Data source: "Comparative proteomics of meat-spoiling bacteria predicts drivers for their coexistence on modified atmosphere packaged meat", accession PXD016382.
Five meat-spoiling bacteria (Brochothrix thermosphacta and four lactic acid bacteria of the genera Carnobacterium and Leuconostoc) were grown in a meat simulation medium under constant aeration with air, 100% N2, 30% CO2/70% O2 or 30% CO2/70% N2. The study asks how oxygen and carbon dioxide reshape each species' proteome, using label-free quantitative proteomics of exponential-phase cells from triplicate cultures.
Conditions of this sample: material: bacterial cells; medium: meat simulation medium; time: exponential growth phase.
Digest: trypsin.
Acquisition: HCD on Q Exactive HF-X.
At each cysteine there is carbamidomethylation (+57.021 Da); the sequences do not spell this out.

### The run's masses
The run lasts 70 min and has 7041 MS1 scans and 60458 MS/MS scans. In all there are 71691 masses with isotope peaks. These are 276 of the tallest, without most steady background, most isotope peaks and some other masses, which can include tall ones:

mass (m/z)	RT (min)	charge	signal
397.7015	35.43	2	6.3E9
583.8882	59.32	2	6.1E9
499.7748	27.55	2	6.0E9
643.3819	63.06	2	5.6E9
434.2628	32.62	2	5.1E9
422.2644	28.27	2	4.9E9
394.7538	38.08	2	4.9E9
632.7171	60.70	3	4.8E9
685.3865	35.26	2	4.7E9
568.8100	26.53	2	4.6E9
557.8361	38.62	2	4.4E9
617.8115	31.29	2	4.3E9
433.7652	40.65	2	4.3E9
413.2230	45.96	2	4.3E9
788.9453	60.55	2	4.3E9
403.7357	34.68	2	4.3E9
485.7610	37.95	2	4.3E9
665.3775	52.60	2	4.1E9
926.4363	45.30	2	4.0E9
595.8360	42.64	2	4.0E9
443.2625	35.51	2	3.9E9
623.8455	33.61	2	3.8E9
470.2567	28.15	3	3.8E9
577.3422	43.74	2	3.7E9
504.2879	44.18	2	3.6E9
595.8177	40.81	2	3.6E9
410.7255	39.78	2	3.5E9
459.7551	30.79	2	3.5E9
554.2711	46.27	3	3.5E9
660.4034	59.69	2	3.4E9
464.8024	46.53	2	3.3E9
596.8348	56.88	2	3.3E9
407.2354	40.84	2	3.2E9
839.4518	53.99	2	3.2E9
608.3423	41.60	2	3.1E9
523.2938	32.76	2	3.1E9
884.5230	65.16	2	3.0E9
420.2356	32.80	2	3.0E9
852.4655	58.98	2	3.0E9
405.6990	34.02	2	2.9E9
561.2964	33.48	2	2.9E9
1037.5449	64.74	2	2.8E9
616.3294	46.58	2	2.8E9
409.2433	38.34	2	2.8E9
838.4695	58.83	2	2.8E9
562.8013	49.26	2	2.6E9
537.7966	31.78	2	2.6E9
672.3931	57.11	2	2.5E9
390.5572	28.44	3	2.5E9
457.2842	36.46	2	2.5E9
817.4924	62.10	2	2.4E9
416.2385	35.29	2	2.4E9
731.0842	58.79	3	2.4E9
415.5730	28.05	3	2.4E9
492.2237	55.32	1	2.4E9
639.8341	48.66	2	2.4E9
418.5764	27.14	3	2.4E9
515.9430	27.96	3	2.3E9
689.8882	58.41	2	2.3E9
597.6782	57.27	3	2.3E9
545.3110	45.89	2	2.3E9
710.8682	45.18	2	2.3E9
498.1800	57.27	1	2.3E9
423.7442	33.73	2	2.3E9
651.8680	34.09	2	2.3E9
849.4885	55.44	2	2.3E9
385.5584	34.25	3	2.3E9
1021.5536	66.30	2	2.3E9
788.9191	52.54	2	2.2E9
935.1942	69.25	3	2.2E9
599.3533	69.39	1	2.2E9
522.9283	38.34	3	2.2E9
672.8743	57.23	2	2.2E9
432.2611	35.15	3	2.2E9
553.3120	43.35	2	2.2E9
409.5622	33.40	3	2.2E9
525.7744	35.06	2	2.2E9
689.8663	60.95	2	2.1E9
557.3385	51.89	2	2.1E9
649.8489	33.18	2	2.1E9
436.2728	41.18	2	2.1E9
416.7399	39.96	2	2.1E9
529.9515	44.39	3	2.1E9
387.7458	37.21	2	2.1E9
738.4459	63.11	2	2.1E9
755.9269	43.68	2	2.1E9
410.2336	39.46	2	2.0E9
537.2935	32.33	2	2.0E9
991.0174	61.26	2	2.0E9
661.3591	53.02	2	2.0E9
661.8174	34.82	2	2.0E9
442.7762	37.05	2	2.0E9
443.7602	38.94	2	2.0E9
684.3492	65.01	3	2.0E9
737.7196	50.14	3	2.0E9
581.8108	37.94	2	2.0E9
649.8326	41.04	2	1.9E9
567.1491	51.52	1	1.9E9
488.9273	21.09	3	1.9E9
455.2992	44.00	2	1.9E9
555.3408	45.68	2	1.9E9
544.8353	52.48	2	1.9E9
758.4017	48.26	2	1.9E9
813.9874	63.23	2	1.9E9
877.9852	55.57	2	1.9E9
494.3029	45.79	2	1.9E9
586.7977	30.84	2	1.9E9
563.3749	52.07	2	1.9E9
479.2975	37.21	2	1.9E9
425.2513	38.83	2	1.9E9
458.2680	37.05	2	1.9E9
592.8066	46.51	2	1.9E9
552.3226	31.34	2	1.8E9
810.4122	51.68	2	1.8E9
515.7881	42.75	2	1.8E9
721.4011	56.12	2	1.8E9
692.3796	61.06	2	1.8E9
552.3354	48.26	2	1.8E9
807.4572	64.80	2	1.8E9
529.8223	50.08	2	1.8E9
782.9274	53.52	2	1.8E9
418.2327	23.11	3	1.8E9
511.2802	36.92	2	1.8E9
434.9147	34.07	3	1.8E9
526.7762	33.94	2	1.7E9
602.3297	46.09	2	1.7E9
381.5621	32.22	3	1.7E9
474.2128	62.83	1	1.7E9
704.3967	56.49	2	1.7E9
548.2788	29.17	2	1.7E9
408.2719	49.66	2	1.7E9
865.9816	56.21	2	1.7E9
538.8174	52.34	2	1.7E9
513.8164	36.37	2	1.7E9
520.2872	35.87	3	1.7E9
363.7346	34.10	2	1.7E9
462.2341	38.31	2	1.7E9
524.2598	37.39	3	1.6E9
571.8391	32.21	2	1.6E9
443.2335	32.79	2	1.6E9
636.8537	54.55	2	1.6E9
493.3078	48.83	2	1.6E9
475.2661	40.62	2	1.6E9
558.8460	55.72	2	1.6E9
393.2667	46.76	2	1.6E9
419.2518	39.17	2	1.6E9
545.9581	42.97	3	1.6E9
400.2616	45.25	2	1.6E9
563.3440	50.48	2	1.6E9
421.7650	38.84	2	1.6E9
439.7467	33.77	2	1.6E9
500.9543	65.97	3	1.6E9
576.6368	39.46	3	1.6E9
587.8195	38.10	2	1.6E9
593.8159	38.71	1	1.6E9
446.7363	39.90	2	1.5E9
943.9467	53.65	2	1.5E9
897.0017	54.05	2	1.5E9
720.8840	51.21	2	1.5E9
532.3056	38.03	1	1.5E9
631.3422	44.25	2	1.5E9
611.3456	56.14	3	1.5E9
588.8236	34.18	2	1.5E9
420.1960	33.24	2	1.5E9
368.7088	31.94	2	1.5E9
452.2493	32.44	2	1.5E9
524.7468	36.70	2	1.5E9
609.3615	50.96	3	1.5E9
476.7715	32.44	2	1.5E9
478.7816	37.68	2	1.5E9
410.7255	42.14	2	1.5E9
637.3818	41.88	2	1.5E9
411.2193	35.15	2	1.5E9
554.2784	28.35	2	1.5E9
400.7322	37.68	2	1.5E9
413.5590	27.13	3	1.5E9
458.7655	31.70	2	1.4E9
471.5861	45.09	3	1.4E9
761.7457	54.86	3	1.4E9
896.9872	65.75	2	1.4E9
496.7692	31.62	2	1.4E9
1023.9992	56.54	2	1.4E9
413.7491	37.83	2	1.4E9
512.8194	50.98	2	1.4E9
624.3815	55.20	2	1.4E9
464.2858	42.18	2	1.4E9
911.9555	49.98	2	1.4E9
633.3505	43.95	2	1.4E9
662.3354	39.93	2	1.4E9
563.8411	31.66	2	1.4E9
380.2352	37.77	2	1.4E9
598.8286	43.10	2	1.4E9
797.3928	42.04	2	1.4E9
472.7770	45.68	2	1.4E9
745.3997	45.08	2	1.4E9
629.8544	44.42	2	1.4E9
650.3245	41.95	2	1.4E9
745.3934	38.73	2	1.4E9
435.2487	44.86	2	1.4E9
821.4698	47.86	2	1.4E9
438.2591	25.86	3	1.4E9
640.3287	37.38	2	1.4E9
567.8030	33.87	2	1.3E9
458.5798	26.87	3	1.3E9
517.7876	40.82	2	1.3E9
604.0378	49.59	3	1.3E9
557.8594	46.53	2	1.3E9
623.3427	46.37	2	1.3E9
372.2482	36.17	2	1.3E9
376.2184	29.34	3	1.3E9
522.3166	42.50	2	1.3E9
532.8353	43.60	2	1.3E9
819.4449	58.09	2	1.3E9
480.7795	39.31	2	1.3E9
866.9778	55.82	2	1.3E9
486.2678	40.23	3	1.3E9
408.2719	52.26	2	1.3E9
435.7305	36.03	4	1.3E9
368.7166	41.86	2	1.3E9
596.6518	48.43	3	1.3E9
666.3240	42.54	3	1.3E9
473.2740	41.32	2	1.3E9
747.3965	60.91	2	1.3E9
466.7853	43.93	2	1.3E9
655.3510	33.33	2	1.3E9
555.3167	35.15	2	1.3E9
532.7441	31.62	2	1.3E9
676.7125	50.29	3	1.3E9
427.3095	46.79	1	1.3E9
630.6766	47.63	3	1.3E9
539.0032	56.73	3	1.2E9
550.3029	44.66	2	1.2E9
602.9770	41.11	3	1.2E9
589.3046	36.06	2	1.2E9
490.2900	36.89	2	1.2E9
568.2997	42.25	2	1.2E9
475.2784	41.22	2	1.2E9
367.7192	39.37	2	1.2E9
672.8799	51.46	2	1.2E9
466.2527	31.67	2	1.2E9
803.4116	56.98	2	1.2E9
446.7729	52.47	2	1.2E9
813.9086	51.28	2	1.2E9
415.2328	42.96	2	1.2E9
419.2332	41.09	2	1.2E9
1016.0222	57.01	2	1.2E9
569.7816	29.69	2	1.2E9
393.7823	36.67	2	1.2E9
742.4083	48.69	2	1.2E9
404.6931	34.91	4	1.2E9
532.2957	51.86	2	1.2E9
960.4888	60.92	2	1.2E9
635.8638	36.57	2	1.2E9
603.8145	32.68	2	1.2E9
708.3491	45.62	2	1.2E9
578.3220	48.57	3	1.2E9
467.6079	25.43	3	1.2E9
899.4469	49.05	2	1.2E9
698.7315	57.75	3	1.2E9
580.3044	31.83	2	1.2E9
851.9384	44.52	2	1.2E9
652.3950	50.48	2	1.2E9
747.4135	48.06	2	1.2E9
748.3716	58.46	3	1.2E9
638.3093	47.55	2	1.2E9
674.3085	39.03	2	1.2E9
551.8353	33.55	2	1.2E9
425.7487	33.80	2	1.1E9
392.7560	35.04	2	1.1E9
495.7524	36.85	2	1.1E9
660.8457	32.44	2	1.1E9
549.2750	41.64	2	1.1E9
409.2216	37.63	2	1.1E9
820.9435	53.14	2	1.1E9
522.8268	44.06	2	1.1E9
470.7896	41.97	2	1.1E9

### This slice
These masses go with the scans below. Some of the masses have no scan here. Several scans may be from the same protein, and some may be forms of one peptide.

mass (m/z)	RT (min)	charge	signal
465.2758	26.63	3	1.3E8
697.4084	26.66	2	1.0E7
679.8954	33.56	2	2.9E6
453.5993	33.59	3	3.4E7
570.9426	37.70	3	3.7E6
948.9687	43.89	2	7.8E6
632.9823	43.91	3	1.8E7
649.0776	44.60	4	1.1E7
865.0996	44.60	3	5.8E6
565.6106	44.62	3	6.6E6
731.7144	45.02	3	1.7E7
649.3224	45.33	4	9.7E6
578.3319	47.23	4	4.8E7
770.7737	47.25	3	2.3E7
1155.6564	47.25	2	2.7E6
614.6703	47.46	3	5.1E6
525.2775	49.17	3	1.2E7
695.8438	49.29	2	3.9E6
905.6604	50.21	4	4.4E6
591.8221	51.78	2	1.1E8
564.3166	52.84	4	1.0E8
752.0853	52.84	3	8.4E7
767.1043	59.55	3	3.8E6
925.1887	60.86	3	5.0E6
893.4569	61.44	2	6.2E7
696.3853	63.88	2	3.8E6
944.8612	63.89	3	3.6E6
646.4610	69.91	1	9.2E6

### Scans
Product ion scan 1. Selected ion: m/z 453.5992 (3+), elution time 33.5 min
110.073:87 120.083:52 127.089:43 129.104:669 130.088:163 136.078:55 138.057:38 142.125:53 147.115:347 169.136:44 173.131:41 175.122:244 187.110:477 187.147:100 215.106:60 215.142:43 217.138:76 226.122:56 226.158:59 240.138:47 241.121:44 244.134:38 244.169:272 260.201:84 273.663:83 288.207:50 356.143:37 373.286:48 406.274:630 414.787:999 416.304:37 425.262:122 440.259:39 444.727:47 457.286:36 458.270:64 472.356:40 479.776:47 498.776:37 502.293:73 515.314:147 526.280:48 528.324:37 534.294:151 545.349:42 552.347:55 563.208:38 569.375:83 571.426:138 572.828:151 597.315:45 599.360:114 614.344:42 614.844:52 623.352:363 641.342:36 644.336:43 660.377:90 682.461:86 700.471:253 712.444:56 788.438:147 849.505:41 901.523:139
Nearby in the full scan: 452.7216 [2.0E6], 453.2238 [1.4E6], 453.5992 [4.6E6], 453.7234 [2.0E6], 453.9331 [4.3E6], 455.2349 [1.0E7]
Fragment annotation: {"175.122": "y1", "187.147": "a2", "215.142": "b2", "416.304": "y3", "440.259": "b4-H2O", "458.270": "b4", "515.314": "y8²⁺", "528.324": "y4-NH3", "545.349": "y4", "572.828": "y9²⁺", "614.344": "y10-H2O²⁺", "614.844": "y10-NH3²⁺", "623.352": "y10²⁺", "660.377": "y5", "788.438": "y6", "901.523": "y7"}
Best match: ITDKLQDELKR - 99%

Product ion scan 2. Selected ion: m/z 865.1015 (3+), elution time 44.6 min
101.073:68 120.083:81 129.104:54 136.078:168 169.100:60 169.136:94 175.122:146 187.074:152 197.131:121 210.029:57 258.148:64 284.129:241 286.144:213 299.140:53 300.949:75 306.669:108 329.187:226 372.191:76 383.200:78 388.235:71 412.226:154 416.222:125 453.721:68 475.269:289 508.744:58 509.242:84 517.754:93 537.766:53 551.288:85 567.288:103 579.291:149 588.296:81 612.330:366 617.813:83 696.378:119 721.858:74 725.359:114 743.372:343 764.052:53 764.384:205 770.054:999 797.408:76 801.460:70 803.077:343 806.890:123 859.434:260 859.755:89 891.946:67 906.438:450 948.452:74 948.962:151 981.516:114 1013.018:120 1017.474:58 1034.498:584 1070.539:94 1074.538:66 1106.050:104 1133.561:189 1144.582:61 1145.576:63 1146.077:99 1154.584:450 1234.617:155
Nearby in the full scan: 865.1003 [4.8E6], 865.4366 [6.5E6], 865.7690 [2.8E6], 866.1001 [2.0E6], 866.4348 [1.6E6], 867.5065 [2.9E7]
Fragment annotation: {"101.073": "imm. Q", "136.078": "imm. Y", "169.100": "internal PA", "169.136": "internal VP-CO", "175.122": "y1", "187.074": "b2", "197.131": "internal VP", "258.148": "a3", "284.129": "internal PAD", "286.144": "b3", "306.669": "y5²⁺", "329.187": "internal QTV", "372.191": "y6²⁺", "383.200": "b4", "388.235": "y3", "412.226": "internal PADK", "416.222": "internal SQTV", "453.721": "y7²⁺", "475.269": "y4", "508.744": "y8-H2O²⁺", "509.242": "y8-NH3²⁺", "517.754": "y8²⁺", "567.288": "y9²⁺", "612.330": "y5", "617.813": "y10²⁺", "721.858": "b14-H2O²⁺", "725.359": "y12²⁺", "743.372": "y6", "770.054": "y20³⁺", "803.077": "y21³⁺", "806.890": "y13²⁺", "891.946": "y15²⁺", "906.438": "y7", "948.962": "y16²⁺", "981.516": "b10", "1013.018": "y17²⁺", "1017.474": "y8-NH3", "1034.498": "y8", "1070.539": "y18²⁺", "1106.050": "y19²⁺", "1133.561": "y9", "1144.582": "b11", "1145.576": "y20-H2O²⁺", "1146.077": "y20-H2O²⁺ isotope", "1154.584": "y20²⁺", "1234.617": "y10"}
Best match: ADVPADKNGIYSQTVQYMHSNVR - 99%

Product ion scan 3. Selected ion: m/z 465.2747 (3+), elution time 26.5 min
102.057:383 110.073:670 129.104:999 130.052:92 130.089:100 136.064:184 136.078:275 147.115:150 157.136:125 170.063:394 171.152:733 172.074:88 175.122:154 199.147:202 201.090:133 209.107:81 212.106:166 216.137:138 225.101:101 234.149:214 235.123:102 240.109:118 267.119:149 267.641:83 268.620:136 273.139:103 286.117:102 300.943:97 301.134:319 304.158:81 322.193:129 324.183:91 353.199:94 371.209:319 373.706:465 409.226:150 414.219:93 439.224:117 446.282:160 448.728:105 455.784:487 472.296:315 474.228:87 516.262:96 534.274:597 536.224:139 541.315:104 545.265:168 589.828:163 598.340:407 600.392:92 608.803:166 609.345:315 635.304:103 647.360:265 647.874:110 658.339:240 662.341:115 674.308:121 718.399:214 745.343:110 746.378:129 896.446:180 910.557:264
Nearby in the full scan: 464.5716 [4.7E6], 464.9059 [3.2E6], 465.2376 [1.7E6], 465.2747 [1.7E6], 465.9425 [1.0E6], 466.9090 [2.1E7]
Fragment annotation: {"171.152": "a2", "175.122": "y1", "199.147": "b2", "286.117": "internal NGN", "455.784": "y8²⁺", "472.296": "y4", "541.315": "y10²⁺", "589.828": "y11-NH3²⁺", "598.340": "y11²⁺", "600.392": "y5", "647.874": "y12²⁺", "910.557": "y8"}
Best match: VVNGNPNVKPVTR - 99%

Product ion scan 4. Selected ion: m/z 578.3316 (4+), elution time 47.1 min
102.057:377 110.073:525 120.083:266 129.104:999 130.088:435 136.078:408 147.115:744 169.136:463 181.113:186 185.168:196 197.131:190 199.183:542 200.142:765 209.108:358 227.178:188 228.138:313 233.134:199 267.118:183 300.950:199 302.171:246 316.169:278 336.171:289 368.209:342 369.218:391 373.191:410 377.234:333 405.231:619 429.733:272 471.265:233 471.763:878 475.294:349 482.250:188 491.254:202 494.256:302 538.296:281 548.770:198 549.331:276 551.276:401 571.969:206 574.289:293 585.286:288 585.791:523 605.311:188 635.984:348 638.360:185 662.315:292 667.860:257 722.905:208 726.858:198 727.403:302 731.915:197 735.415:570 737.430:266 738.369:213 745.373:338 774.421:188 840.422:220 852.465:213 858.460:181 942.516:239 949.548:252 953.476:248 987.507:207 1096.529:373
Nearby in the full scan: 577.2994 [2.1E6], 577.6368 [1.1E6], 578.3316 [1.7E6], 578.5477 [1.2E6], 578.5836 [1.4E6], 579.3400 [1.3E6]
Fragment annotation: {"102.057": "imm. E", "110.073": "imm. H", "129.104": "y1-H2O", "130.088": "y1-NH3", "136.078": "imm. Y", "147.115": "y1", "199.183": "a2", "227.178": "b2", "368.209": "y6²⁺", "475.294": "y4", "638.360": "y5", "722.905": "b13-H2O²⁺", "727.403": "b6", "731.915": "b13²⁺", "735.415": "y6", "949.548": "y8"}
Best match: LLNKEEITSPHVTLPYSIQK - 90%

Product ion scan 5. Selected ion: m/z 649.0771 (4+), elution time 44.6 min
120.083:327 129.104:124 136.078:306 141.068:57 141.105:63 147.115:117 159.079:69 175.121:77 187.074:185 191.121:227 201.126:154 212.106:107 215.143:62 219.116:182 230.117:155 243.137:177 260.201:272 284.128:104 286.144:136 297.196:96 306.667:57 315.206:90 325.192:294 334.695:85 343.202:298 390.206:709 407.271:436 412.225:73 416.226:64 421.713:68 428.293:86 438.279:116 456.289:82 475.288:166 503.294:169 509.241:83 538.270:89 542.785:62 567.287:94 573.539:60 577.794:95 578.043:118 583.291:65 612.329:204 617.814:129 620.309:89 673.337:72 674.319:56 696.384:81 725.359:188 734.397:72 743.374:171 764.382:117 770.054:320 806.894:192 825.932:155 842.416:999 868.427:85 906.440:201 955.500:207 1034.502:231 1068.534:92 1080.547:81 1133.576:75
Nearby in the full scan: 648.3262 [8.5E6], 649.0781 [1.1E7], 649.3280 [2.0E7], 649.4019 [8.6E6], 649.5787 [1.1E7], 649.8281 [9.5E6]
Same neutral mass as scan 2, in a different charge state and at about the same time. Shared peaks include that scan's y7, y8, y9, y9²⁺, y10²⁺, y12²⁺, y13²⁺ and y20³⁺.
Fragment annotation: {"136.078": "imm. Y", "159.079": "a2", "175.121": "y1", "187.074": "b2", "284.128": "internal PAD", "286.144": "b3", "306.667": "y5²⁺", "412.225": "internal PADK", "509.241": "y8-NH3²⁺", "567.287": "y9²⁺", "577.794": "y20⁴⁺", "578.043": "y20⁴⁺ isotope", "583.291": "internal PADKNG", "612.329": "y5", "617.814": "y10²⁺", "725.359": "y12²⁺", "743.374": "y6", "770.054": "y20³⁺", "806.894": "y13²⁺", "868.427": "b9", "906.440": "y7", "1034.502": "y8", "1133.576": "y9"}
Best match: ADVPADKNGIYSQTVQYMHSNVR - 99%

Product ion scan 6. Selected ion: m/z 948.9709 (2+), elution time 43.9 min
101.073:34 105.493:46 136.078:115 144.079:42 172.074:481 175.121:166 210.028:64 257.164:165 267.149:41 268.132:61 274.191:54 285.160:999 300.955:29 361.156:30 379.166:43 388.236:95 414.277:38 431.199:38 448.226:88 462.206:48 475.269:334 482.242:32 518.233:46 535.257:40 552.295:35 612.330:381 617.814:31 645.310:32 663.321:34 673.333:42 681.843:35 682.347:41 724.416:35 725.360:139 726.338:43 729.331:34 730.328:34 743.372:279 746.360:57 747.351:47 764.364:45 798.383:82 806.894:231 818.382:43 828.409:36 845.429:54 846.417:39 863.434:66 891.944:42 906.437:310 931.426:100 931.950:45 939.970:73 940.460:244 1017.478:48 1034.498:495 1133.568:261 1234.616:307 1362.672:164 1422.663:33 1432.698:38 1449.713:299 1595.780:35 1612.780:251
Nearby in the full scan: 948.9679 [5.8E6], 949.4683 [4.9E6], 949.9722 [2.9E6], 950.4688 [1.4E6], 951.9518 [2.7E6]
Against scan 5, this peptide measures about 696.35 Da lighter. Shared peaks include scan 5's y5, y6, y7, y8, y9, y10²⁺, y12²⁺ and y13²⁺. Moved by the same mass: that scan's b9 to 172.074 (b2 here).
Fragment annotation: {"101.073": "imm. Q", "136.078": "imm. Y", "144.079": "a2", "172.074": "b2", "175.121": "y1", "257.164": "a3", "267.149": "b3-H2O", "268.132": "b3-NH3", "274.191": "y2", "285.160": "b3", "361.156": "internal YSQ-H2O", "379.166": "internal YSQ", "388.236": "y3", "431.199": "b4-NH3", "448.226": "b4", "475.269": "y4", "518.233": "b5-NH3", "535.257": "b5", "612.330": "y5", "617.814": "y10²⁺", "645.310": "b6-H2O", "663.321": "b6", "673.333": "y11-NH3²⁺", "681.843": "y11²⁺", "682.347": "y11²⁺ isotope", "725.360": "y12²⁺", "726.338": "y6-NH3", "743.372": "y6", "746.360": "b7-H2O", "764.364": "b7", "798.383": "y13-NH3²⁺", "806.894": "y13²⁺", "845.429": "b8-H2O", "846.417": "b8-NH3", "863.434": "b8", "891.944": "y15²⁺", "906.437": "y7", "939.970": "prec-H2O²⁺", "940.460": "prec-NH3²⁺", "1017.478": "y8-NH3", "1034.498": "y8", "1133.568": "y9", "1234.616": "y10", "1362.672": "y11", "1422.663": "b12", "1449.713": "y12", "1612.780": "y13"}
Best match: NGIYSQTVQYMHSNVR - 99%

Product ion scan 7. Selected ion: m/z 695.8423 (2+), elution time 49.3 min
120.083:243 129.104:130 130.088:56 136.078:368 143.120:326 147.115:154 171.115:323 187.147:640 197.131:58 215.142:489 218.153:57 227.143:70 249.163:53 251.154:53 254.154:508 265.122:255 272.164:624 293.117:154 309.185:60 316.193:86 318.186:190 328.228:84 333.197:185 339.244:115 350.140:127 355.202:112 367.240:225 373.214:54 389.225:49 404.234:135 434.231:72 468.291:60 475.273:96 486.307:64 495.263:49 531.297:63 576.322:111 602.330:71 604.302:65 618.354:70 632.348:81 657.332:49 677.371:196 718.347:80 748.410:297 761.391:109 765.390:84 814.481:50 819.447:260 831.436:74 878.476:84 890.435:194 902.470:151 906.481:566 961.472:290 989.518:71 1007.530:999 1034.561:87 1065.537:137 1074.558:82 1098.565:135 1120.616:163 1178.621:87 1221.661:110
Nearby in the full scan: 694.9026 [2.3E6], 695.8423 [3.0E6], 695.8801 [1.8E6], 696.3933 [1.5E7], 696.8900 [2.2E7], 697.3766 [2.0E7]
Fragment annotation: {"129.104": "y1-H2O", "130.088": "y1-NH3", "136.078": "imm. Y", "147.115": "y1", "218.153": "y2", "265.122": "a2", "293.117": "b2", "350.140": "b3", "434.231": "y4", "618.354": "y6", "765.390": "y7", "814.481": "y8-CH4SO", "878.476": "y8", "1034.561": "y10-CH4SO", "1098.565": "y10"}
Best match: YEGYLM[+15.9949]ALSEAK - 90%
Likely also present: GITITSAATTAAWK, 2+, precursor 696.39. Ions: b2 171.115, b3 272.164, y2 333.197, y3 404.234, y4 475.273, y5 576.322, y6 677.371, y7 748.410, y8 819.447, y9 906.481, y10 1007.530, y11 1120.616, y12 1221.661

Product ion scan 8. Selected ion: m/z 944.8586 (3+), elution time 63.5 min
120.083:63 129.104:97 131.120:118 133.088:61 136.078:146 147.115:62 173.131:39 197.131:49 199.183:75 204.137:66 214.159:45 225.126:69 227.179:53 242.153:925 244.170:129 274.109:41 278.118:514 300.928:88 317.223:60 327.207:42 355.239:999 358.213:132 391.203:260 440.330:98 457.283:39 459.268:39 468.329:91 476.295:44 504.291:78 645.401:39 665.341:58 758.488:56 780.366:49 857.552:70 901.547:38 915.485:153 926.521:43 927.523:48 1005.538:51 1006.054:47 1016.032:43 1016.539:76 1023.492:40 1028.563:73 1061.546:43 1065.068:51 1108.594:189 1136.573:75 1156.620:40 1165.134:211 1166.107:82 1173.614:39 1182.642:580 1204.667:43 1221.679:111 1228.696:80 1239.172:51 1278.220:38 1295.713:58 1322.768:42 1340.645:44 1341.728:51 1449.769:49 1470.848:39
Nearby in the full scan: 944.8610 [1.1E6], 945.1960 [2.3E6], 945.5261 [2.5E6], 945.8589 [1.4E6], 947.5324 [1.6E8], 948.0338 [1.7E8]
Fragment annotation: {"129.104": "y1-H2O", "136.078": "imm. Y", "147.115": "y1", "204.137": "y2", "278.118": "b2", "317.223": "y3", "327.207": "internal VLN", "391.203": "b3", "476.295": "a4", "504.291": "b4", "645.401": "y6", "758.488": "y7", "857.552": "y8", "1065.068": "y19²⁺", "1108.594": "y20²⁺", "1156.620": "y21-NH3²⁺", "1165.134": "y21²⁺", "1221.679": "y22²⁺", "1278.220": "y23²⁺"}
Best match: YNIILSNSDNNEEKELVVLNTLLGK - 90%

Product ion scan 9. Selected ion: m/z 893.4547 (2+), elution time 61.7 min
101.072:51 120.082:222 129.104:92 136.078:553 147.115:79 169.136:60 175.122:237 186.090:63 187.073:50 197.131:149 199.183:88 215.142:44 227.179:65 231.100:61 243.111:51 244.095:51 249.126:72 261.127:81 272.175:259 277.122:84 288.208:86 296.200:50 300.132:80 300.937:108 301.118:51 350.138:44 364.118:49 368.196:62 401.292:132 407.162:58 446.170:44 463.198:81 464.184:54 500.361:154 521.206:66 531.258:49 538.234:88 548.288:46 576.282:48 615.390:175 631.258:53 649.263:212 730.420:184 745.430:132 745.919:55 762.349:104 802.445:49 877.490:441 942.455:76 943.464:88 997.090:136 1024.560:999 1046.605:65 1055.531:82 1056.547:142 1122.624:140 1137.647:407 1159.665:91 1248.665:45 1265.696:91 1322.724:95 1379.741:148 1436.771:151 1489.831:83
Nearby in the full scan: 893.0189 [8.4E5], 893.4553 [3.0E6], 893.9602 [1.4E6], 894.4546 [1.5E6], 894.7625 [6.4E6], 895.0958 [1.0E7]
Fragment annotation: {"101.072": "imm. Q", "120.082": "imm. F", "136.078": "imm. Y", "175.122": "y1", "186.090": "internal GQ", "187.073": "b2", "199.183": "internal LI-CO", "227.179": "internal LI", "243.111": "internal GGQ", "288.208": "y2", "300.132": "internal GGGQ", "350.138": "b3", "401.292": "y3", "407.162": "b4", "446.170": "b5-H2O", "464.184": "b5", "500.361": "y4", "521.206": "b6", "615.390": "y5", "631.258": "b7-H2O", "649.263": "b7", "730.420": "y6", "762.349": "b8", "877.490": "y7", "1024.560": "y8", "1137.647": "y9", "1248.665": "y10-NH3", "1265.696": "y10", "1322.724": "y11", "1379.741": "y12", "1436.771": "y13"}
Best match: ADYGGGQIFFDDVLIR - 99%

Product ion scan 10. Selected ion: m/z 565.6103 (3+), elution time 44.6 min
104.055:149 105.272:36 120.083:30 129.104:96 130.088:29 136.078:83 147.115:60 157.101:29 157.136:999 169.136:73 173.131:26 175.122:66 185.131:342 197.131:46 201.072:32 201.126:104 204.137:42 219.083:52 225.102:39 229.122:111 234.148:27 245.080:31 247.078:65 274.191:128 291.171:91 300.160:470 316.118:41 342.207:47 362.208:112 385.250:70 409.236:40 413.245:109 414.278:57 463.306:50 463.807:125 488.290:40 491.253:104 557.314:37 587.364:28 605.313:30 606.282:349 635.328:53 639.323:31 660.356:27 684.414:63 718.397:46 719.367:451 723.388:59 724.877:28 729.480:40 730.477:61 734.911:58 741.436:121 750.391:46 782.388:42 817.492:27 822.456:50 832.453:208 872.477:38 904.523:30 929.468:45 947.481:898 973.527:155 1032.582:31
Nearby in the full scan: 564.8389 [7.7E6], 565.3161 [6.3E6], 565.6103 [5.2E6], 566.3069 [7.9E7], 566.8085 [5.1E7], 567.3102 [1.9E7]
Fragment annotation: {"104.055": "imm. M", "175.122": "y1", "219.083": "a2", "247.078": "b2", "635.328": "y5", "660.356": "y11²⁺", "724.877": "y12²⁺", "750.391": "y13-CH4SO²⁺", "782.388": "y13²⁺", "973.527": "y8"}
Best match: MDEAM[+15.9949]KPLQSLMER - 90%
Likely also present: AIDLLDEAGSK, 2+, precursor 566.31. Ions: y1 147.115, b2 185.131, y2 234.148, y3 291.171, b3 300.160, y4 362.208, b4 413.245, y5 491.253, y6 606.282, y7 719.367, y8 832.453, y9 947.481

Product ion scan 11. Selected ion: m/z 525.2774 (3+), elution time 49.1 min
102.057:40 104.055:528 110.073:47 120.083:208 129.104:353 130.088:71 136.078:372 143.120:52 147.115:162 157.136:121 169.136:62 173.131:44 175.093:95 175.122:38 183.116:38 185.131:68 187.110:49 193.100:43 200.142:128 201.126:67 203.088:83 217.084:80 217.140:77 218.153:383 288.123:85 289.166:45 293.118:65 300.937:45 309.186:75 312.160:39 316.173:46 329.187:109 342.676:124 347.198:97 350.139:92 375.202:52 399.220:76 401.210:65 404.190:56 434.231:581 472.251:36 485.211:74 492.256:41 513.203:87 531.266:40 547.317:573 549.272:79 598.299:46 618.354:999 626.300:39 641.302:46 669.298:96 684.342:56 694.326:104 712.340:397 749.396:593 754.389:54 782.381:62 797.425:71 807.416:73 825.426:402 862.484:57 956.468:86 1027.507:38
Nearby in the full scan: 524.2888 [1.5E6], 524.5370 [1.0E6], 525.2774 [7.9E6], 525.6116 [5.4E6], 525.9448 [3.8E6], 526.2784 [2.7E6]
Against scan 7, the neutral mass is about 183.14 Da heavier. The peaks in common include scan 7's y1, y2, y4 and y6.
Fragment annotation: {"102.057": "imm. E", "104.055": "imm. M", "129.104": "y1-H2O", "130.088": "y1-NH3", "136.078": "imm. Y", "147.115": "y1", "157.136": "internal AL-CO", "175.093": "internal MA-CO", "183.116": "b2-NH3", "185.131": "internal AL", "200.142": "b2", "201.126": "y2-NH3", "203.088": "internal MA", "217.084": "internal SE", "218.153": "y2", "288.123": "internal SEA", "293.118": "internal YE", "316.173": "internal LMA", "329.187": "y3-H2O", "347.198": "y3", "350.139": "internal YEG", "375.202": "y7²⁺", "401.210": "internal ALSE", "434.231": "y4", "492.256": "b4", "513.203": "internal YEGY", "531.266": "b5-H2O", "547.317": "y5", "549.272": "b5", "618.354": "y6", "684.342": "a6", "694.326": "b6-H2O", "712.340": "b6", "749.396": "y7", "797.425": "a7", "807.416": "b7-H2O", "825.426": "b7", "862.484": "y8", "956.468": "b8", "1027.507": "b9"}
Best match: AKYEGYLMALSEAK - 99%

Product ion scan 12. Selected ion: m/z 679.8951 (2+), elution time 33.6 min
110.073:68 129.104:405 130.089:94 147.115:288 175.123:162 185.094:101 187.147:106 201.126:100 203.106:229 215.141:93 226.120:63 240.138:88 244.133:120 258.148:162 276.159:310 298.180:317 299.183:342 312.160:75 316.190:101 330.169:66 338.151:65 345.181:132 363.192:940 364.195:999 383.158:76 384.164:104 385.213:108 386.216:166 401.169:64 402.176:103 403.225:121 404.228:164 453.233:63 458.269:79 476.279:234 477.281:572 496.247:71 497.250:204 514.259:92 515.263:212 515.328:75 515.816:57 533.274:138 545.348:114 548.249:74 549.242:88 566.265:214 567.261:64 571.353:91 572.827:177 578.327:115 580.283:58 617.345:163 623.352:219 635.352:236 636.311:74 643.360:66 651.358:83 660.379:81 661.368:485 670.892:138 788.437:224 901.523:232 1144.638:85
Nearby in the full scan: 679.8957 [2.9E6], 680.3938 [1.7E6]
Same neutral mass as scan 1, in a different charge state and at about the same time. The peaks in common include that scan's b4, y1, y4, y5, y6, y7, y9²⁺ and y10²⁺.
Fragment annotation: {"175.123": "y1", "187.147": "a2", "215.141": "b2", "312.160": "b3-H2O", "330.169": "b3", "458.269": "b4", "545.348": "y4", "571.353": "b5", "572.827": "y9²⁺", "623.352": "y10²⁺", "660.379": "y5", "670.892": "prec-H2O²⁺", "788.437": "y6", "901.523": "y7", "1144.638": "y9"}
Best match: ITDKLQDELKR - 99%

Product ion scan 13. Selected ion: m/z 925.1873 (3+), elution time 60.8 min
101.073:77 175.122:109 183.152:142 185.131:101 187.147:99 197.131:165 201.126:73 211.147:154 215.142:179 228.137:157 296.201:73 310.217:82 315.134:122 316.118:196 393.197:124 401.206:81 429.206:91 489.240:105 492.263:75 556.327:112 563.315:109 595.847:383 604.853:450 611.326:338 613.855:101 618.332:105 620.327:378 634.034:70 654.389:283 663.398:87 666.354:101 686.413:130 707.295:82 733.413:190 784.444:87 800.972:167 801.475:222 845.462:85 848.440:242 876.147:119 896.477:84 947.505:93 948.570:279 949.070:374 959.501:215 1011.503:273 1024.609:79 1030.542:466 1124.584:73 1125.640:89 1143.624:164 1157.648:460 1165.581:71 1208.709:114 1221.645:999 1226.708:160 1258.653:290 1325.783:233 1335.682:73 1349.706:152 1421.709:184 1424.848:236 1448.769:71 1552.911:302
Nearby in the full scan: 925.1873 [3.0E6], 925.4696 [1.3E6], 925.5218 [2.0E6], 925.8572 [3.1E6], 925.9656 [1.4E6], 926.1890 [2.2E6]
Fragment annotation: {"101.073": "imm. Q", "175.122": "y1", "183.152": "internal PL-CO", "187.147": "a2", "197.131": "b2-H2O", "201.126": "internal TV", "211.147": "internal PL", "215.142": "b2", "228.137": "internal VQ", "310.217": "b3-H2O", "393.197": "y3", "489.240": "internal PLYD", "492.263": "y4", "556.327": "y6-CH4SO", "604.853": "b11-H2O²⁺", "611.326": "y11²⁺", "613.855": "b11²⁺", "620.327": "y6", "654.389": "b12-H2O²⁺", "663.398": "b12²⁺", "666.354": "y12-H2O²⁺", "686.413": "b6", "733.413": "y7", "784.444": "y8-CH4SO", "848.440": "y8", "947.505": "y9-CH4SO", "1011.503": "y9", "1024.609": "b9", "1124.584": "y10", "1157.648": "y11-CH4SO", "1208.709": "b11-H2O", "1221.645": "y11", "1226.708": "b11", "1325.783": "b12", "1349.706": "y12", "1424.848": "b13", "1448.769": "y13", "1552.911": "b14"}
Best match: ITLMARPQLTTVVQPLYDIGAVAM[+15.9949]R - 99%

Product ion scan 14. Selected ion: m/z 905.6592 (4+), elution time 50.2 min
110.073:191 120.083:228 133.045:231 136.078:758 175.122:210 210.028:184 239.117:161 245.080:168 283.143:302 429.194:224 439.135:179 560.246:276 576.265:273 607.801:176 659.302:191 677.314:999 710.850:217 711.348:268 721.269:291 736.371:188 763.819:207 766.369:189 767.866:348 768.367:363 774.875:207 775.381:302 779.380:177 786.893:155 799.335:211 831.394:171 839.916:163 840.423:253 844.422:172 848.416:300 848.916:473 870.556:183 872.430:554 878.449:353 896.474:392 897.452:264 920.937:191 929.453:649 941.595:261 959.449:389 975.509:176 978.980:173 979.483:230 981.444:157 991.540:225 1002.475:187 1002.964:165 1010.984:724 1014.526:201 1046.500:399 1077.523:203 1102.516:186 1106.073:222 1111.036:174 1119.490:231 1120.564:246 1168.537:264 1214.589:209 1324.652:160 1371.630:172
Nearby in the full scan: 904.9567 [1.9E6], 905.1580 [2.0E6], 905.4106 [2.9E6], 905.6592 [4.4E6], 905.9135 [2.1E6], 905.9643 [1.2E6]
Fragment annotation: {"110.073": "imm. H", "120.083": "imm. F", "133.045": "imm. C(cam)", "136.078": "imm. Y", "175.122": "y1", "245.080": "internal DE", "283.143": "internal PGQ", "429.194": "b4", "439.135": "internal CYD", "560.246": "b10²⁺", "576.265": "b5", "607.801": "y9²⁺", "659.302": "b6-H2O", "677.314": "b6", "721.269": "internal PGQCYD", "736.371": "y12²⁺", "763.819": "b13²⁺", "786.893": "y13²⁺", "799.335": "b14²⁺", "831.394": "b8", "840.423": "y15-CH4SO²⁺", "872.430": "y15²⁺", "897.452": "y16-CH4SO²⁺", "920.937": "y16-NH3²⁺", "929.453": "y16²⁺", "959.449": "b9", "978.980": "y17-CH4SO²⁺", "979.483": "y17-CH4SO²⁺ isotope", "1002.475": "y17-NH3²⁺", "1010.984": "y17²⁺", "1046.500": "y18²⁺", "1077.523": "y8", "1102.516": "y19-NH3²⁺", "1111.036": "y19²⁺", "1119.490": "b10", "1168.537": "y20²⁺", "1214.589": "y9"}
Best match: GSFHFTPGQCYDEAYNGNTSGIHWDM[+15.9949]VNIQR as its M+2 isotope - 90% / GSFHFTPGQCYDEAYNGNTSGIHW[+15.9949]DMVNIQR as its M+2 isotope - 10%
The peaks do not settle the modification site.

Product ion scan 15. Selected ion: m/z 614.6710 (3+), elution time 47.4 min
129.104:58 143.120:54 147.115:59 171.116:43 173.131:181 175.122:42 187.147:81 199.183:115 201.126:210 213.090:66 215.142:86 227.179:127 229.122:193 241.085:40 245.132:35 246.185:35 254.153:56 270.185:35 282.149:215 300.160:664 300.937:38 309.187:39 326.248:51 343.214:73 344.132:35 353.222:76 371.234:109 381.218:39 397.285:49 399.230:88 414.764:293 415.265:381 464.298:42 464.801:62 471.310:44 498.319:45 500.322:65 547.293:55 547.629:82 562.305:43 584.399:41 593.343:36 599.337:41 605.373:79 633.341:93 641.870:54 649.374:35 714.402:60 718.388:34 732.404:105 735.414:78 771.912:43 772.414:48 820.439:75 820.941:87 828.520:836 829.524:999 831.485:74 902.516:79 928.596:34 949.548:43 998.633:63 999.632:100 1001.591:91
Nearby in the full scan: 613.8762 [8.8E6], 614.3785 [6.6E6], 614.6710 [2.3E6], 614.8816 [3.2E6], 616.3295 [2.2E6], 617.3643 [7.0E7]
Relative to scan 4, this peptide measures about 468.31 Da lighter. Shared peaks include scan 4's y1, y6 and y8.
Fragment annotation: {"129.104": "y1-H2O", "147.115": "y1", "241.085": "b2-H2O", "371.234": "y3-NH3", "593.343": "y10²⁺", "641.870": "y11²⁺", "718.388": "y6-NH3", "735.414": "y6", "949.548": "y8"}
Best match: EEITSPHVTLPYSIQK - 90%
Likely also present: EVAVPFLKPAR, 2+, precursor 613.88. Ions: y1 175.122, b2 229.122, b3 300.160, y3 343.214, b4 399.230, y4 471.310, y5 584.399, y7 828.520, y9 998.633

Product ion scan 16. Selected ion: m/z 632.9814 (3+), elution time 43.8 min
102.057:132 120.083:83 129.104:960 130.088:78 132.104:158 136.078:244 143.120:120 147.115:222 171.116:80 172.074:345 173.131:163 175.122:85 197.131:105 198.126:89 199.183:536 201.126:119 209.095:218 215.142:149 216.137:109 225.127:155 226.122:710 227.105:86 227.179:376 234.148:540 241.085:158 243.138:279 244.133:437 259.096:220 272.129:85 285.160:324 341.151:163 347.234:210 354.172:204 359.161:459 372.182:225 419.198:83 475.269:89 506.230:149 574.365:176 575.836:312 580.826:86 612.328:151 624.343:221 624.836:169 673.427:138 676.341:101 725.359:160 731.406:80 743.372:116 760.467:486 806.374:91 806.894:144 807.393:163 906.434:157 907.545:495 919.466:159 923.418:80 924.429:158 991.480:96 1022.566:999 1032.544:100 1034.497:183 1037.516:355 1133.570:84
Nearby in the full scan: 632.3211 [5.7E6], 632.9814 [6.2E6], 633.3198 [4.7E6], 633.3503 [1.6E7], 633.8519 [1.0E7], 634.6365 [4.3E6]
Same neutral mass as scan 6, in a different charge state and at about the same time. Shared peaks include that scan's y4, y5, y6, y7, y8, y9, y12²⁺ and y13²⁺.
Fragment annotation: {"136.078": "imm. Y", "172.074": "b2", "175.122": "y1", "285.160": "b3", "475.269": "y4", "612.328": "y5", "725.359": "y12²⁺", "743.372": "y6", "806.894": "y13²⁺", "807.393": "y13²⁺ isotope", "906.434": "y7", "1034.497": "y8", "1133.570": "y9"}
Best match: NGIYSQTVQYMHSNVR - 99%
Likely also present: DKDFSVNIISK, 2+, precursor 633.35. Ions: y1 147.115, y2 234.148, b2 244.133, y3 347.234, b3 359.161, b4 506.230, y5 574.365, y7 760.467, b7 806.374, b8 919.466, y9 1022.566, b9 1032.544

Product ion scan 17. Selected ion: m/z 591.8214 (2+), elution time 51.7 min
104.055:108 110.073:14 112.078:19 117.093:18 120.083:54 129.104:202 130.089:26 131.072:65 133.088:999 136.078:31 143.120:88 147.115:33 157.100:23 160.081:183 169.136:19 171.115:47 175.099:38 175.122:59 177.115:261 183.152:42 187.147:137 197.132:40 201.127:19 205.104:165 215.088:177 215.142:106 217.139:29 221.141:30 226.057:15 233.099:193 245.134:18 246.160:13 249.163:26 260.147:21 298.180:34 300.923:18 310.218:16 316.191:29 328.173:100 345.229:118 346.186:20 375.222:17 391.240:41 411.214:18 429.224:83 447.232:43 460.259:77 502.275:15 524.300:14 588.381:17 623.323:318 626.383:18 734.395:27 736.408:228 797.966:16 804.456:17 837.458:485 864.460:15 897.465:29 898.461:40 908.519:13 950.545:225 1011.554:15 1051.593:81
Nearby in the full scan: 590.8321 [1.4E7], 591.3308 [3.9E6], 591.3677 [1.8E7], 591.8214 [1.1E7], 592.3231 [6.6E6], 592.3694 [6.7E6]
Fragment annotation: {"104.055": "imm. M", "136.078": "imm. Y", "143.120": "internal VA-CO", "171.115": "internal VA", "175.122": "y1", "187.147": "internal TI-CO", "197.132": "internal TI-H2O", "205.104": "a2", "215.088": "b2-H2O", "215.142": "internal TI", "233.099": "b2", "246.160": "y2", "298.180": "internal TIT-H2O", "316.191": "internal TIT", "328.173": "b3-H2O", "345.229": "y3", "346.186": "b3", "429.224": "b4-H2O", "447.232": "b4", "460.259": "y4", "623.323": "y5", "736.408": "y6", "837.458": "y7", "950.545": "y8", "1051.593": "y9"}
Best match: MTITIYDVAR - 99%

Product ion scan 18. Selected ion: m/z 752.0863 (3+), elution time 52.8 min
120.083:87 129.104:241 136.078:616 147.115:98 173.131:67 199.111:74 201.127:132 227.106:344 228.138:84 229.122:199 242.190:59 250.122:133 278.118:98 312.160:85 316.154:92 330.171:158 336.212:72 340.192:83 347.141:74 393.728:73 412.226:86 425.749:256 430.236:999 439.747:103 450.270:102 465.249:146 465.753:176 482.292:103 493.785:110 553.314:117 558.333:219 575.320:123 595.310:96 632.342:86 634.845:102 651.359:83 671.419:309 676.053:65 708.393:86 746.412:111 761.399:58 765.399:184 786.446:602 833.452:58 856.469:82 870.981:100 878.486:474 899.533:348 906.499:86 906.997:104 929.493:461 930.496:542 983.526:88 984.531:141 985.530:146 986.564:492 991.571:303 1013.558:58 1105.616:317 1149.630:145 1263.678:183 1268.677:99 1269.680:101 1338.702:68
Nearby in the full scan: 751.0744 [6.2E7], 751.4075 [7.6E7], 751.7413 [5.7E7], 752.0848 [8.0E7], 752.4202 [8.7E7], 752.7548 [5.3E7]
Fragment annotation: {"129.104": "y1-H2O", "136.078": "imm. Y", "147.115": "y1", "201.127": "a2", "228.138": "internal NL", "229.122": "b2", "242.190": "internal LK", "250.122": "internal NY-CO", "278.118": "internal NY", "312.160": "b3-H2O", "316.154": "y3-NH3", "330.171": "b3", "336.212": "y6²⁺", "393.728": "y7²⁺", "412.226": "y4-H2O", "430.236": "y4", "439.747": "b8²⁺", "450.270": "y8²⁺", "493.785": "y9²⁺", "553.314": "b10²⁺", "558.333": "y5", "575.320": "y10²⁺", "632.342": "y11²⁺", "634.845": "b11²⁺", "651.359": "b6", "671.419": "y6", "746.412": "prec-NH3³⁺", "765.399": "b7", "786.446": "y7", "870.981": "y15²⁺", "878.486": "b8", "899.533": "y8", "906.499": "y16²⁺", "906.997": "y16²⁺ isotope", "986.564": "y9", "991.571": "b9", "1013.558": "y18²⁺", "1105.616": "b10", "1149.630": "y10", "1263.678": "y11", "1268.677": "b11", "1269.680": "b11 isotope"}
Best match: LDTLAHNLINYSIDLKPGEK - 99%

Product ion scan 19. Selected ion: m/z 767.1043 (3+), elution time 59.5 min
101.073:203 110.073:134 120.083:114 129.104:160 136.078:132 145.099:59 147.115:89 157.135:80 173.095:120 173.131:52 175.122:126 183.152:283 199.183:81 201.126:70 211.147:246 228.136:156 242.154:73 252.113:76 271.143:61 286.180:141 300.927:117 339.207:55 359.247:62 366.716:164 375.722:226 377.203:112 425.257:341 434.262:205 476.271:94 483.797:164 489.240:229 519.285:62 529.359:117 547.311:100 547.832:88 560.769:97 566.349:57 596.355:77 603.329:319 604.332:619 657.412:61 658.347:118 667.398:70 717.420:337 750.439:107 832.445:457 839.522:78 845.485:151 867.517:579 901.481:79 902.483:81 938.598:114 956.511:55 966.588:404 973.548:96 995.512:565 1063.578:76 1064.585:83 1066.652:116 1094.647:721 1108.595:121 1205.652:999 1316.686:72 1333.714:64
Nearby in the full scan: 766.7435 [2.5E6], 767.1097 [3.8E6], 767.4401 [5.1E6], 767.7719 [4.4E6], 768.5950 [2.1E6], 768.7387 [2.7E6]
Fragment annotation: {"101.073": "imm. Q", "136.078": "imm. Y", "173.131": "internal TV-CO", "175.122": "y1", "183.152": "internal PL-CO", "201.126": "internal TV", "211.147": "internal PL", "228.136": "internal VQ", "242.154": "internal QL", "339.207": "internal PQL", "375.722": "b7-H2O²⁺", "377.203": "y3", "425.257": "b8-H2O²⁺", "434.262": "b8²⁺", "476.271": "y4", "483.797": "b9²⁺", "489.240": "internal PLYD", "547.311": "y5", "547.832": "b10²⁺", "566.349": "b5", "596.355": "b11²⁺", "603.329": "y11²⁺", "604.332": "y6", "667.398": "b6", "717.420": "y7", "750.439": "b7-H2O", "832.445": "y8", "839.522": "a8", "867.517": "b8", "966.588": "b9", "995.512": "y9", "1066.652": "a10", "1094.647": "b10", "1108.595": "y10", "1205.652": "y11", "1316.686": "y12-NH3", "1333.714": "y12"}
Best match: ARPQLTTVVQPLYDIGAVAMR - 99%

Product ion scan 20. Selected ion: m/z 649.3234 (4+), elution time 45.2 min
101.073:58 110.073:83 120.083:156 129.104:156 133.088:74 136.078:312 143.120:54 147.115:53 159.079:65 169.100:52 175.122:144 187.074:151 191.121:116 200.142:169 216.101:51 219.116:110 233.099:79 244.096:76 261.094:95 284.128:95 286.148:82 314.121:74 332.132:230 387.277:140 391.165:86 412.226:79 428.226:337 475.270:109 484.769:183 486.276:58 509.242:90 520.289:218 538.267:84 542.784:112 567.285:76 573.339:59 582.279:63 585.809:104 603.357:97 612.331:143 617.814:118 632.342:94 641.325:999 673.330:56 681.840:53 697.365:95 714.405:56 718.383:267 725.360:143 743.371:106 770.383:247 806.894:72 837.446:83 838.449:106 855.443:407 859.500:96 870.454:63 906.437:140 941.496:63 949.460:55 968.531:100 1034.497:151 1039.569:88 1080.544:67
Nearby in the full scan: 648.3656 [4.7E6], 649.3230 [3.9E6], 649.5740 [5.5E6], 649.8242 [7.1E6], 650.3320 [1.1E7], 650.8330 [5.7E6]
Compared with scan 2, the neutral mass is about 0.98 Da heavier. Shared peaks include that scan's y5, y6, y7, y8, y9²⁺, y10²⁺, y12²⁺ and y13²⁺. Shifted by that mass, divided by the ion's charge: scan 2's y16²⁺ to 949.460, y20³⁺ to 770.383.
Fragment annotation: {"101.073": "imm. Q", "110.073": "imm. H", "136.078": "imm. Y", "159.079": "a2", "175.122": "y1", "187.074": "b2", "284.128": "internal PAD", "286.148": "b3", "412.226": "internal PADK", "475.270": "y4", "509.242": "y8-NH3²⁺", "538.267": "y13³⁺", "567.285": "y9²⁺", "612.331": "y5", "617.814": "y10²⁺", "673.330": "y11-NH3²⁺", "681.840": "y11²⁺", "697.365": "b7", "725.360": "y12²⁺", "743.371": "y6", "770.383": "y20³⁺", "806.894": "y13²⁺", "906.437": "y7", "949.460": "y16²⁺", "1034.497": "y8"}
Best match: ADVPADKN[+0.9840]GIYSQTVQYMHSNVR - 95%

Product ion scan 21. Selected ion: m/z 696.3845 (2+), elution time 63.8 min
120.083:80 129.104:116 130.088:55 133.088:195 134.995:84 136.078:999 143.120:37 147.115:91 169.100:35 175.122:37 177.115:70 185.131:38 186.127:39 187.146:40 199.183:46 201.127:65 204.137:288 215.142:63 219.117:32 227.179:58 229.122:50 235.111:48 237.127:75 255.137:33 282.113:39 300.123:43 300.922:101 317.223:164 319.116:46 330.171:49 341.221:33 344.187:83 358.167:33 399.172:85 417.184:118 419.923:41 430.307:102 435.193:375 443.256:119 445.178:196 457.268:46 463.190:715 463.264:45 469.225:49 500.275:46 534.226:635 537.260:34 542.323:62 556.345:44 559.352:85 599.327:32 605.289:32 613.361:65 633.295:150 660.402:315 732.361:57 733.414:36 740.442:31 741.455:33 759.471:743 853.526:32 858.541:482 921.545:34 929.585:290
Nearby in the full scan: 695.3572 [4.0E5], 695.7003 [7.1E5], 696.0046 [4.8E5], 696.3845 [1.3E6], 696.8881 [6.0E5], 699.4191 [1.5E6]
Fragment annotation: {"129.104": "y1-H2O", "130.088": "y1-NH3", "136.078": "imm. Y", "147.115": "y1", "186.127": "y2-H2O", "199.183": "internal LI-CO", "201.127": "internal VT", "204.137": "y2", "227.179": "internal LI", "235.111": "internal YA", "282.113": "b3-H2O", "300.123": "b3", "317.223": "y3", "330.171": "internal VTE", "344.187": "internal TEL", "430.307": "y4", "435.193": "a4", "443.256": "internal VTEL", "445.178": "b4-H2O", "457.268": "internal TELI", "463.190": "b4", "534.226": "b5", "542.323": "y5-NH3", "559.352": "y5", "633.295": "b6", "660.402": "y6", "732.361": "b7", "741.455": "y7-H2O", "759.471": "y7", "858.541": "y8", "929.585": "y9"}
Best match: [-17.0265]-QSTYAVVTELIGK - 99%

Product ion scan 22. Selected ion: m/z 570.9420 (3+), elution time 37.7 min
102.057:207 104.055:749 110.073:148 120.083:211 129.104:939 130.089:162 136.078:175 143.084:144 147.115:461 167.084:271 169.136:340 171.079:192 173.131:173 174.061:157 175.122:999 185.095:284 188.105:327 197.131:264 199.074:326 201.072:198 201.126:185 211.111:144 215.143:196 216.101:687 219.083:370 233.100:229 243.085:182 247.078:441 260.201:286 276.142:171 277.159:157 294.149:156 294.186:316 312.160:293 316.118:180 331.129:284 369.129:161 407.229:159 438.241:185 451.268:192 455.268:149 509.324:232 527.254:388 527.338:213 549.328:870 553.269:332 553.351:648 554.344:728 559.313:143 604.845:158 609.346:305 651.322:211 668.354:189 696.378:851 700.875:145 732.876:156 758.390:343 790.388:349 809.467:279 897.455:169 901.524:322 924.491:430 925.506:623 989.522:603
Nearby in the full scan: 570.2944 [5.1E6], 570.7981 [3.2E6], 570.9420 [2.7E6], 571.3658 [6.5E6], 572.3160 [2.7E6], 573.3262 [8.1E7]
Compared with scan 10, this peptide measures about 16.00 Da heavier. Shared peaks include scan 10's b2 and y1. Shifted by that mass, divided by the ion's charge: scan 10's y5 to 651.322, y8 to 989.522, y11²⁺ to 668.354, y12²⁺ to 732.876, y13²⁺ to 790.388.
Fragment annotation: {"102.057": "imm. E", "104.055": "imm. M", "175.122": "y1", "219.083": "a2", "247.078": "b2", "316.118": "internal DEA", "559.313": "y9²⁺", "651.322": "y5", "668.354": "y11²⁺", "700.875": "y12-CH4SO²⁺", "732.876": "y12²⁺", "758.390": "y13-CH4SO²⁺", "790.388": "y13²⁺", "989.522": "y8"}
Best match: MDEAM[+15.9949]KPLQSLM[+15.9949]ER - 99%
Likely also present: NTDISGTIYR, 2+, precursor 570.30. Ions: b2 216.101, b3 331.129, y5 609.346, y6 696.378, y7 809.467, y8 924.491

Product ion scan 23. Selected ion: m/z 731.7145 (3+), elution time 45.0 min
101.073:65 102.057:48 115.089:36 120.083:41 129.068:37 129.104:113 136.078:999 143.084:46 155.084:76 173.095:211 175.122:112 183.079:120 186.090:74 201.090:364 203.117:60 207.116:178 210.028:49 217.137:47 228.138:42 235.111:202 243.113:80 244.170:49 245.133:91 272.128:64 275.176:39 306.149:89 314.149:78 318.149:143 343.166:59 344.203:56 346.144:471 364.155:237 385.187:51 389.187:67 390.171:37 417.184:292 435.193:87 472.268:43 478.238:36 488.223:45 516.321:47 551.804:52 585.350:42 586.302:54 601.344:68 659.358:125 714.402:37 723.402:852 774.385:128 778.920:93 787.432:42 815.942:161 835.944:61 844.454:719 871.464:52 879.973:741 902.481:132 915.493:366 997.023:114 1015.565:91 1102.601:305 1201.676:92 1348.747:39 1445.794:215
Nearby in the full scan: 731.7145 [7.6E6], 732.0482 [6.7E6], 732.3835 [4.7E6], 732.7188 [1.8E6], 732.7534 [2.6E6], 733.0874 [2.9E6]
Fragment annotation: {"101.073": "imm. Q", "102.057": "a1", "115.089": "internal AA-CO", "120.083": "imm. F", "129.068": "internal AG", "136.078": "imm. Y", "143.084": "internal AA", "173.095": "a2", "175.122": "y1", "183.079": "b2-H2O", "186.090": "internal GQ", "201.090": "b2", "207.116": "internal AY-CO", "217.137": "internal PF-CO", "235.111": "internal AY", "243.113": "internal NQ", "245.133": "internal PF", "306.149": "internal AYA", "314.149": "internal AGGQ", "344.203": "internal PFV", "346.144": "b3-H2O", "364.155": "b3", "417.184": "b4-H2O", "435.193": "b4", "488.223": "b5-H2O", "551.804": "y9²⁺", "601.344": "y10²⁺", "659.358": "y5", "714.402": "y12-H2O²⁺", "723.402": "y12²⁺", "774.385": "y6", "778.920": "y13-NH3²⁺", "787.432": "y13²⁺", "815.942": "y14²⁺", "835.944": "y15-NH3²⁺", "844.454": "y15²⁺", "871.464": "y16-NH3²⁺", "879.973": "y16²⁺", "902.481": "y7", "915.493": "y17²⁺", "997.023": "y18²⁺", "1015.565": "y8", "1102.601": "y9", "1201.676": "y10", "1348.747": "y11", "1445.794": "y12"}
Best match: EAYAAGGQPFVSLKDNQIER - 99%

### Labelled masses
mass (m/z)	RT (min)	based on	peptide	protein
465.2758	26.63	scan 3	VVNGNPNVKPVTR	ccpA
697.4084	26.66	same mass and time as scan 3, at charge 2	VVNGNPNVKPVTR	ccpA
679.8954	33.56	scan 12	ITDKLQDELKR	ccpA
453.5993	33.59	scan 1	ITDKLQDELKR	ccpA
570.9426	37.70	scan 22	MDEAM[+15.9949]KPLQSLM[+15.9949]ER	Aminopeptidase (A0A1D2L015)
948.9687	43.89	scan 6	NGIYSQTVQYMHSNVR	Aminopeptidase (A0A1D2L015)
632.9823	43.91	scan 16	NGIYSQTVQYMHSNVR	Aminopeptidase (A0A1D2L015)
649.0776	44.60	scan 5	ADVPADKNGIYSQTVQYMHSNVR	Aminopeptidase (A0A1D2L015)
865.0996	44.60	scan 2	ADVPADKNGIYSQTVQYMHSNVR	Aminopeptidase (A0A1D2L015)
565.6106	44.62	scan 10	MDEAM[+15.9949]KPLQSLMER	Aminopeptidase (A0A1D2L015)
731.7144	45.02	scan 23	EAYAAGGQPFVSLKDNQIER	Aminopeptidase (A0A1D2L015)
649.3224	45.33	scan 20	ADVPADKN[+0.9840]GIYSQTVQYMHSNVR	Aminopeptidase (A0A1D2L015)
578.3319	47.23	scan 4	LLNKEEITSPHVTLPYSIQK	ccpA
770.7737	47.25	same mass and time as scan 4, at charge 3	LLNKEEITSPHVTLPYSIQK	ccpA
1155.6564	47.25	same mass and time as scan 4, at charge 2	LLNKEEITSPHVTLPYSIQK	ccpA
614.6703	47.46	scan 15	EEITSPHVTLPYSIQK	ccpA
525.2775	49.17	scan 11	AKYEGYLMALSEAK	ccpA
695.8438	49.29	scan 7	YEGYLM[+15.9949]ALSEAK	ccpA
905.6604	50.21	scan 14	GSFHFTPGQCYDEAYNGNTSGIHWDM[+15.9949]VNIQR as its M+2 isotope (site uncertain)	Aminopeptidase (A0A1D2L015)
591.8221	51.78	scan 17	MTITIYDVAR	ccpA
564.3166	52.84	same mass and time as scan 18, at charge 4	LDTLAHNLINYSIDLKPGEK	Aminopeptidase (A0A1D2L015)
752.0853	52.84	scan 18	LDTLAHNLINYSIDLKPGEK	Aminopeptidase (A0A1D2L015)
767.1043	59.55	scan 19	ARPQLTTVVQPLYDIGAVAMR	ccpA
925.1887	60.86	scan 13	ITLMARPQLTTVVQPLYDIGAVAM[+15.9949]R	ccpA
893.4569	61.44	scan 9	ADYGGGQIFFDDVLIR	Aminopeptidase (A0A1D2L015)
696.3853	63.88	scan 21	[-17.0265]-QSTYAVVTELIGK	ccpA
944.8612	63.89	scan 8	YNIILSNSDNNEEKELVVLNTLLGK	ccpA
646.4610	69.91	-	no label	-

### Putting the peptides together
- Scans 1, 3, 4, 7, 8, 11, 12, 13, 15, 17, 19 and 21: 11 peptides of Catabolite control protein A (ccpA, A0A1D2KYW2). These scans cover residues 1-10, 22-34, 91-115, 127-137, 163-175, 194-207, 279-303 and 308-327 of its 332 residues.
- Scans 2, 5, 6, 9, 10, 14, 16, 18, 20, 22 and 23: 7 peptides of Aminopeptidase (BTBSAS_200005, A0A1D2L015). These scans cover residues 6-25, 44-63, 104-126, 168-181 and 306-352 of its 371 residues.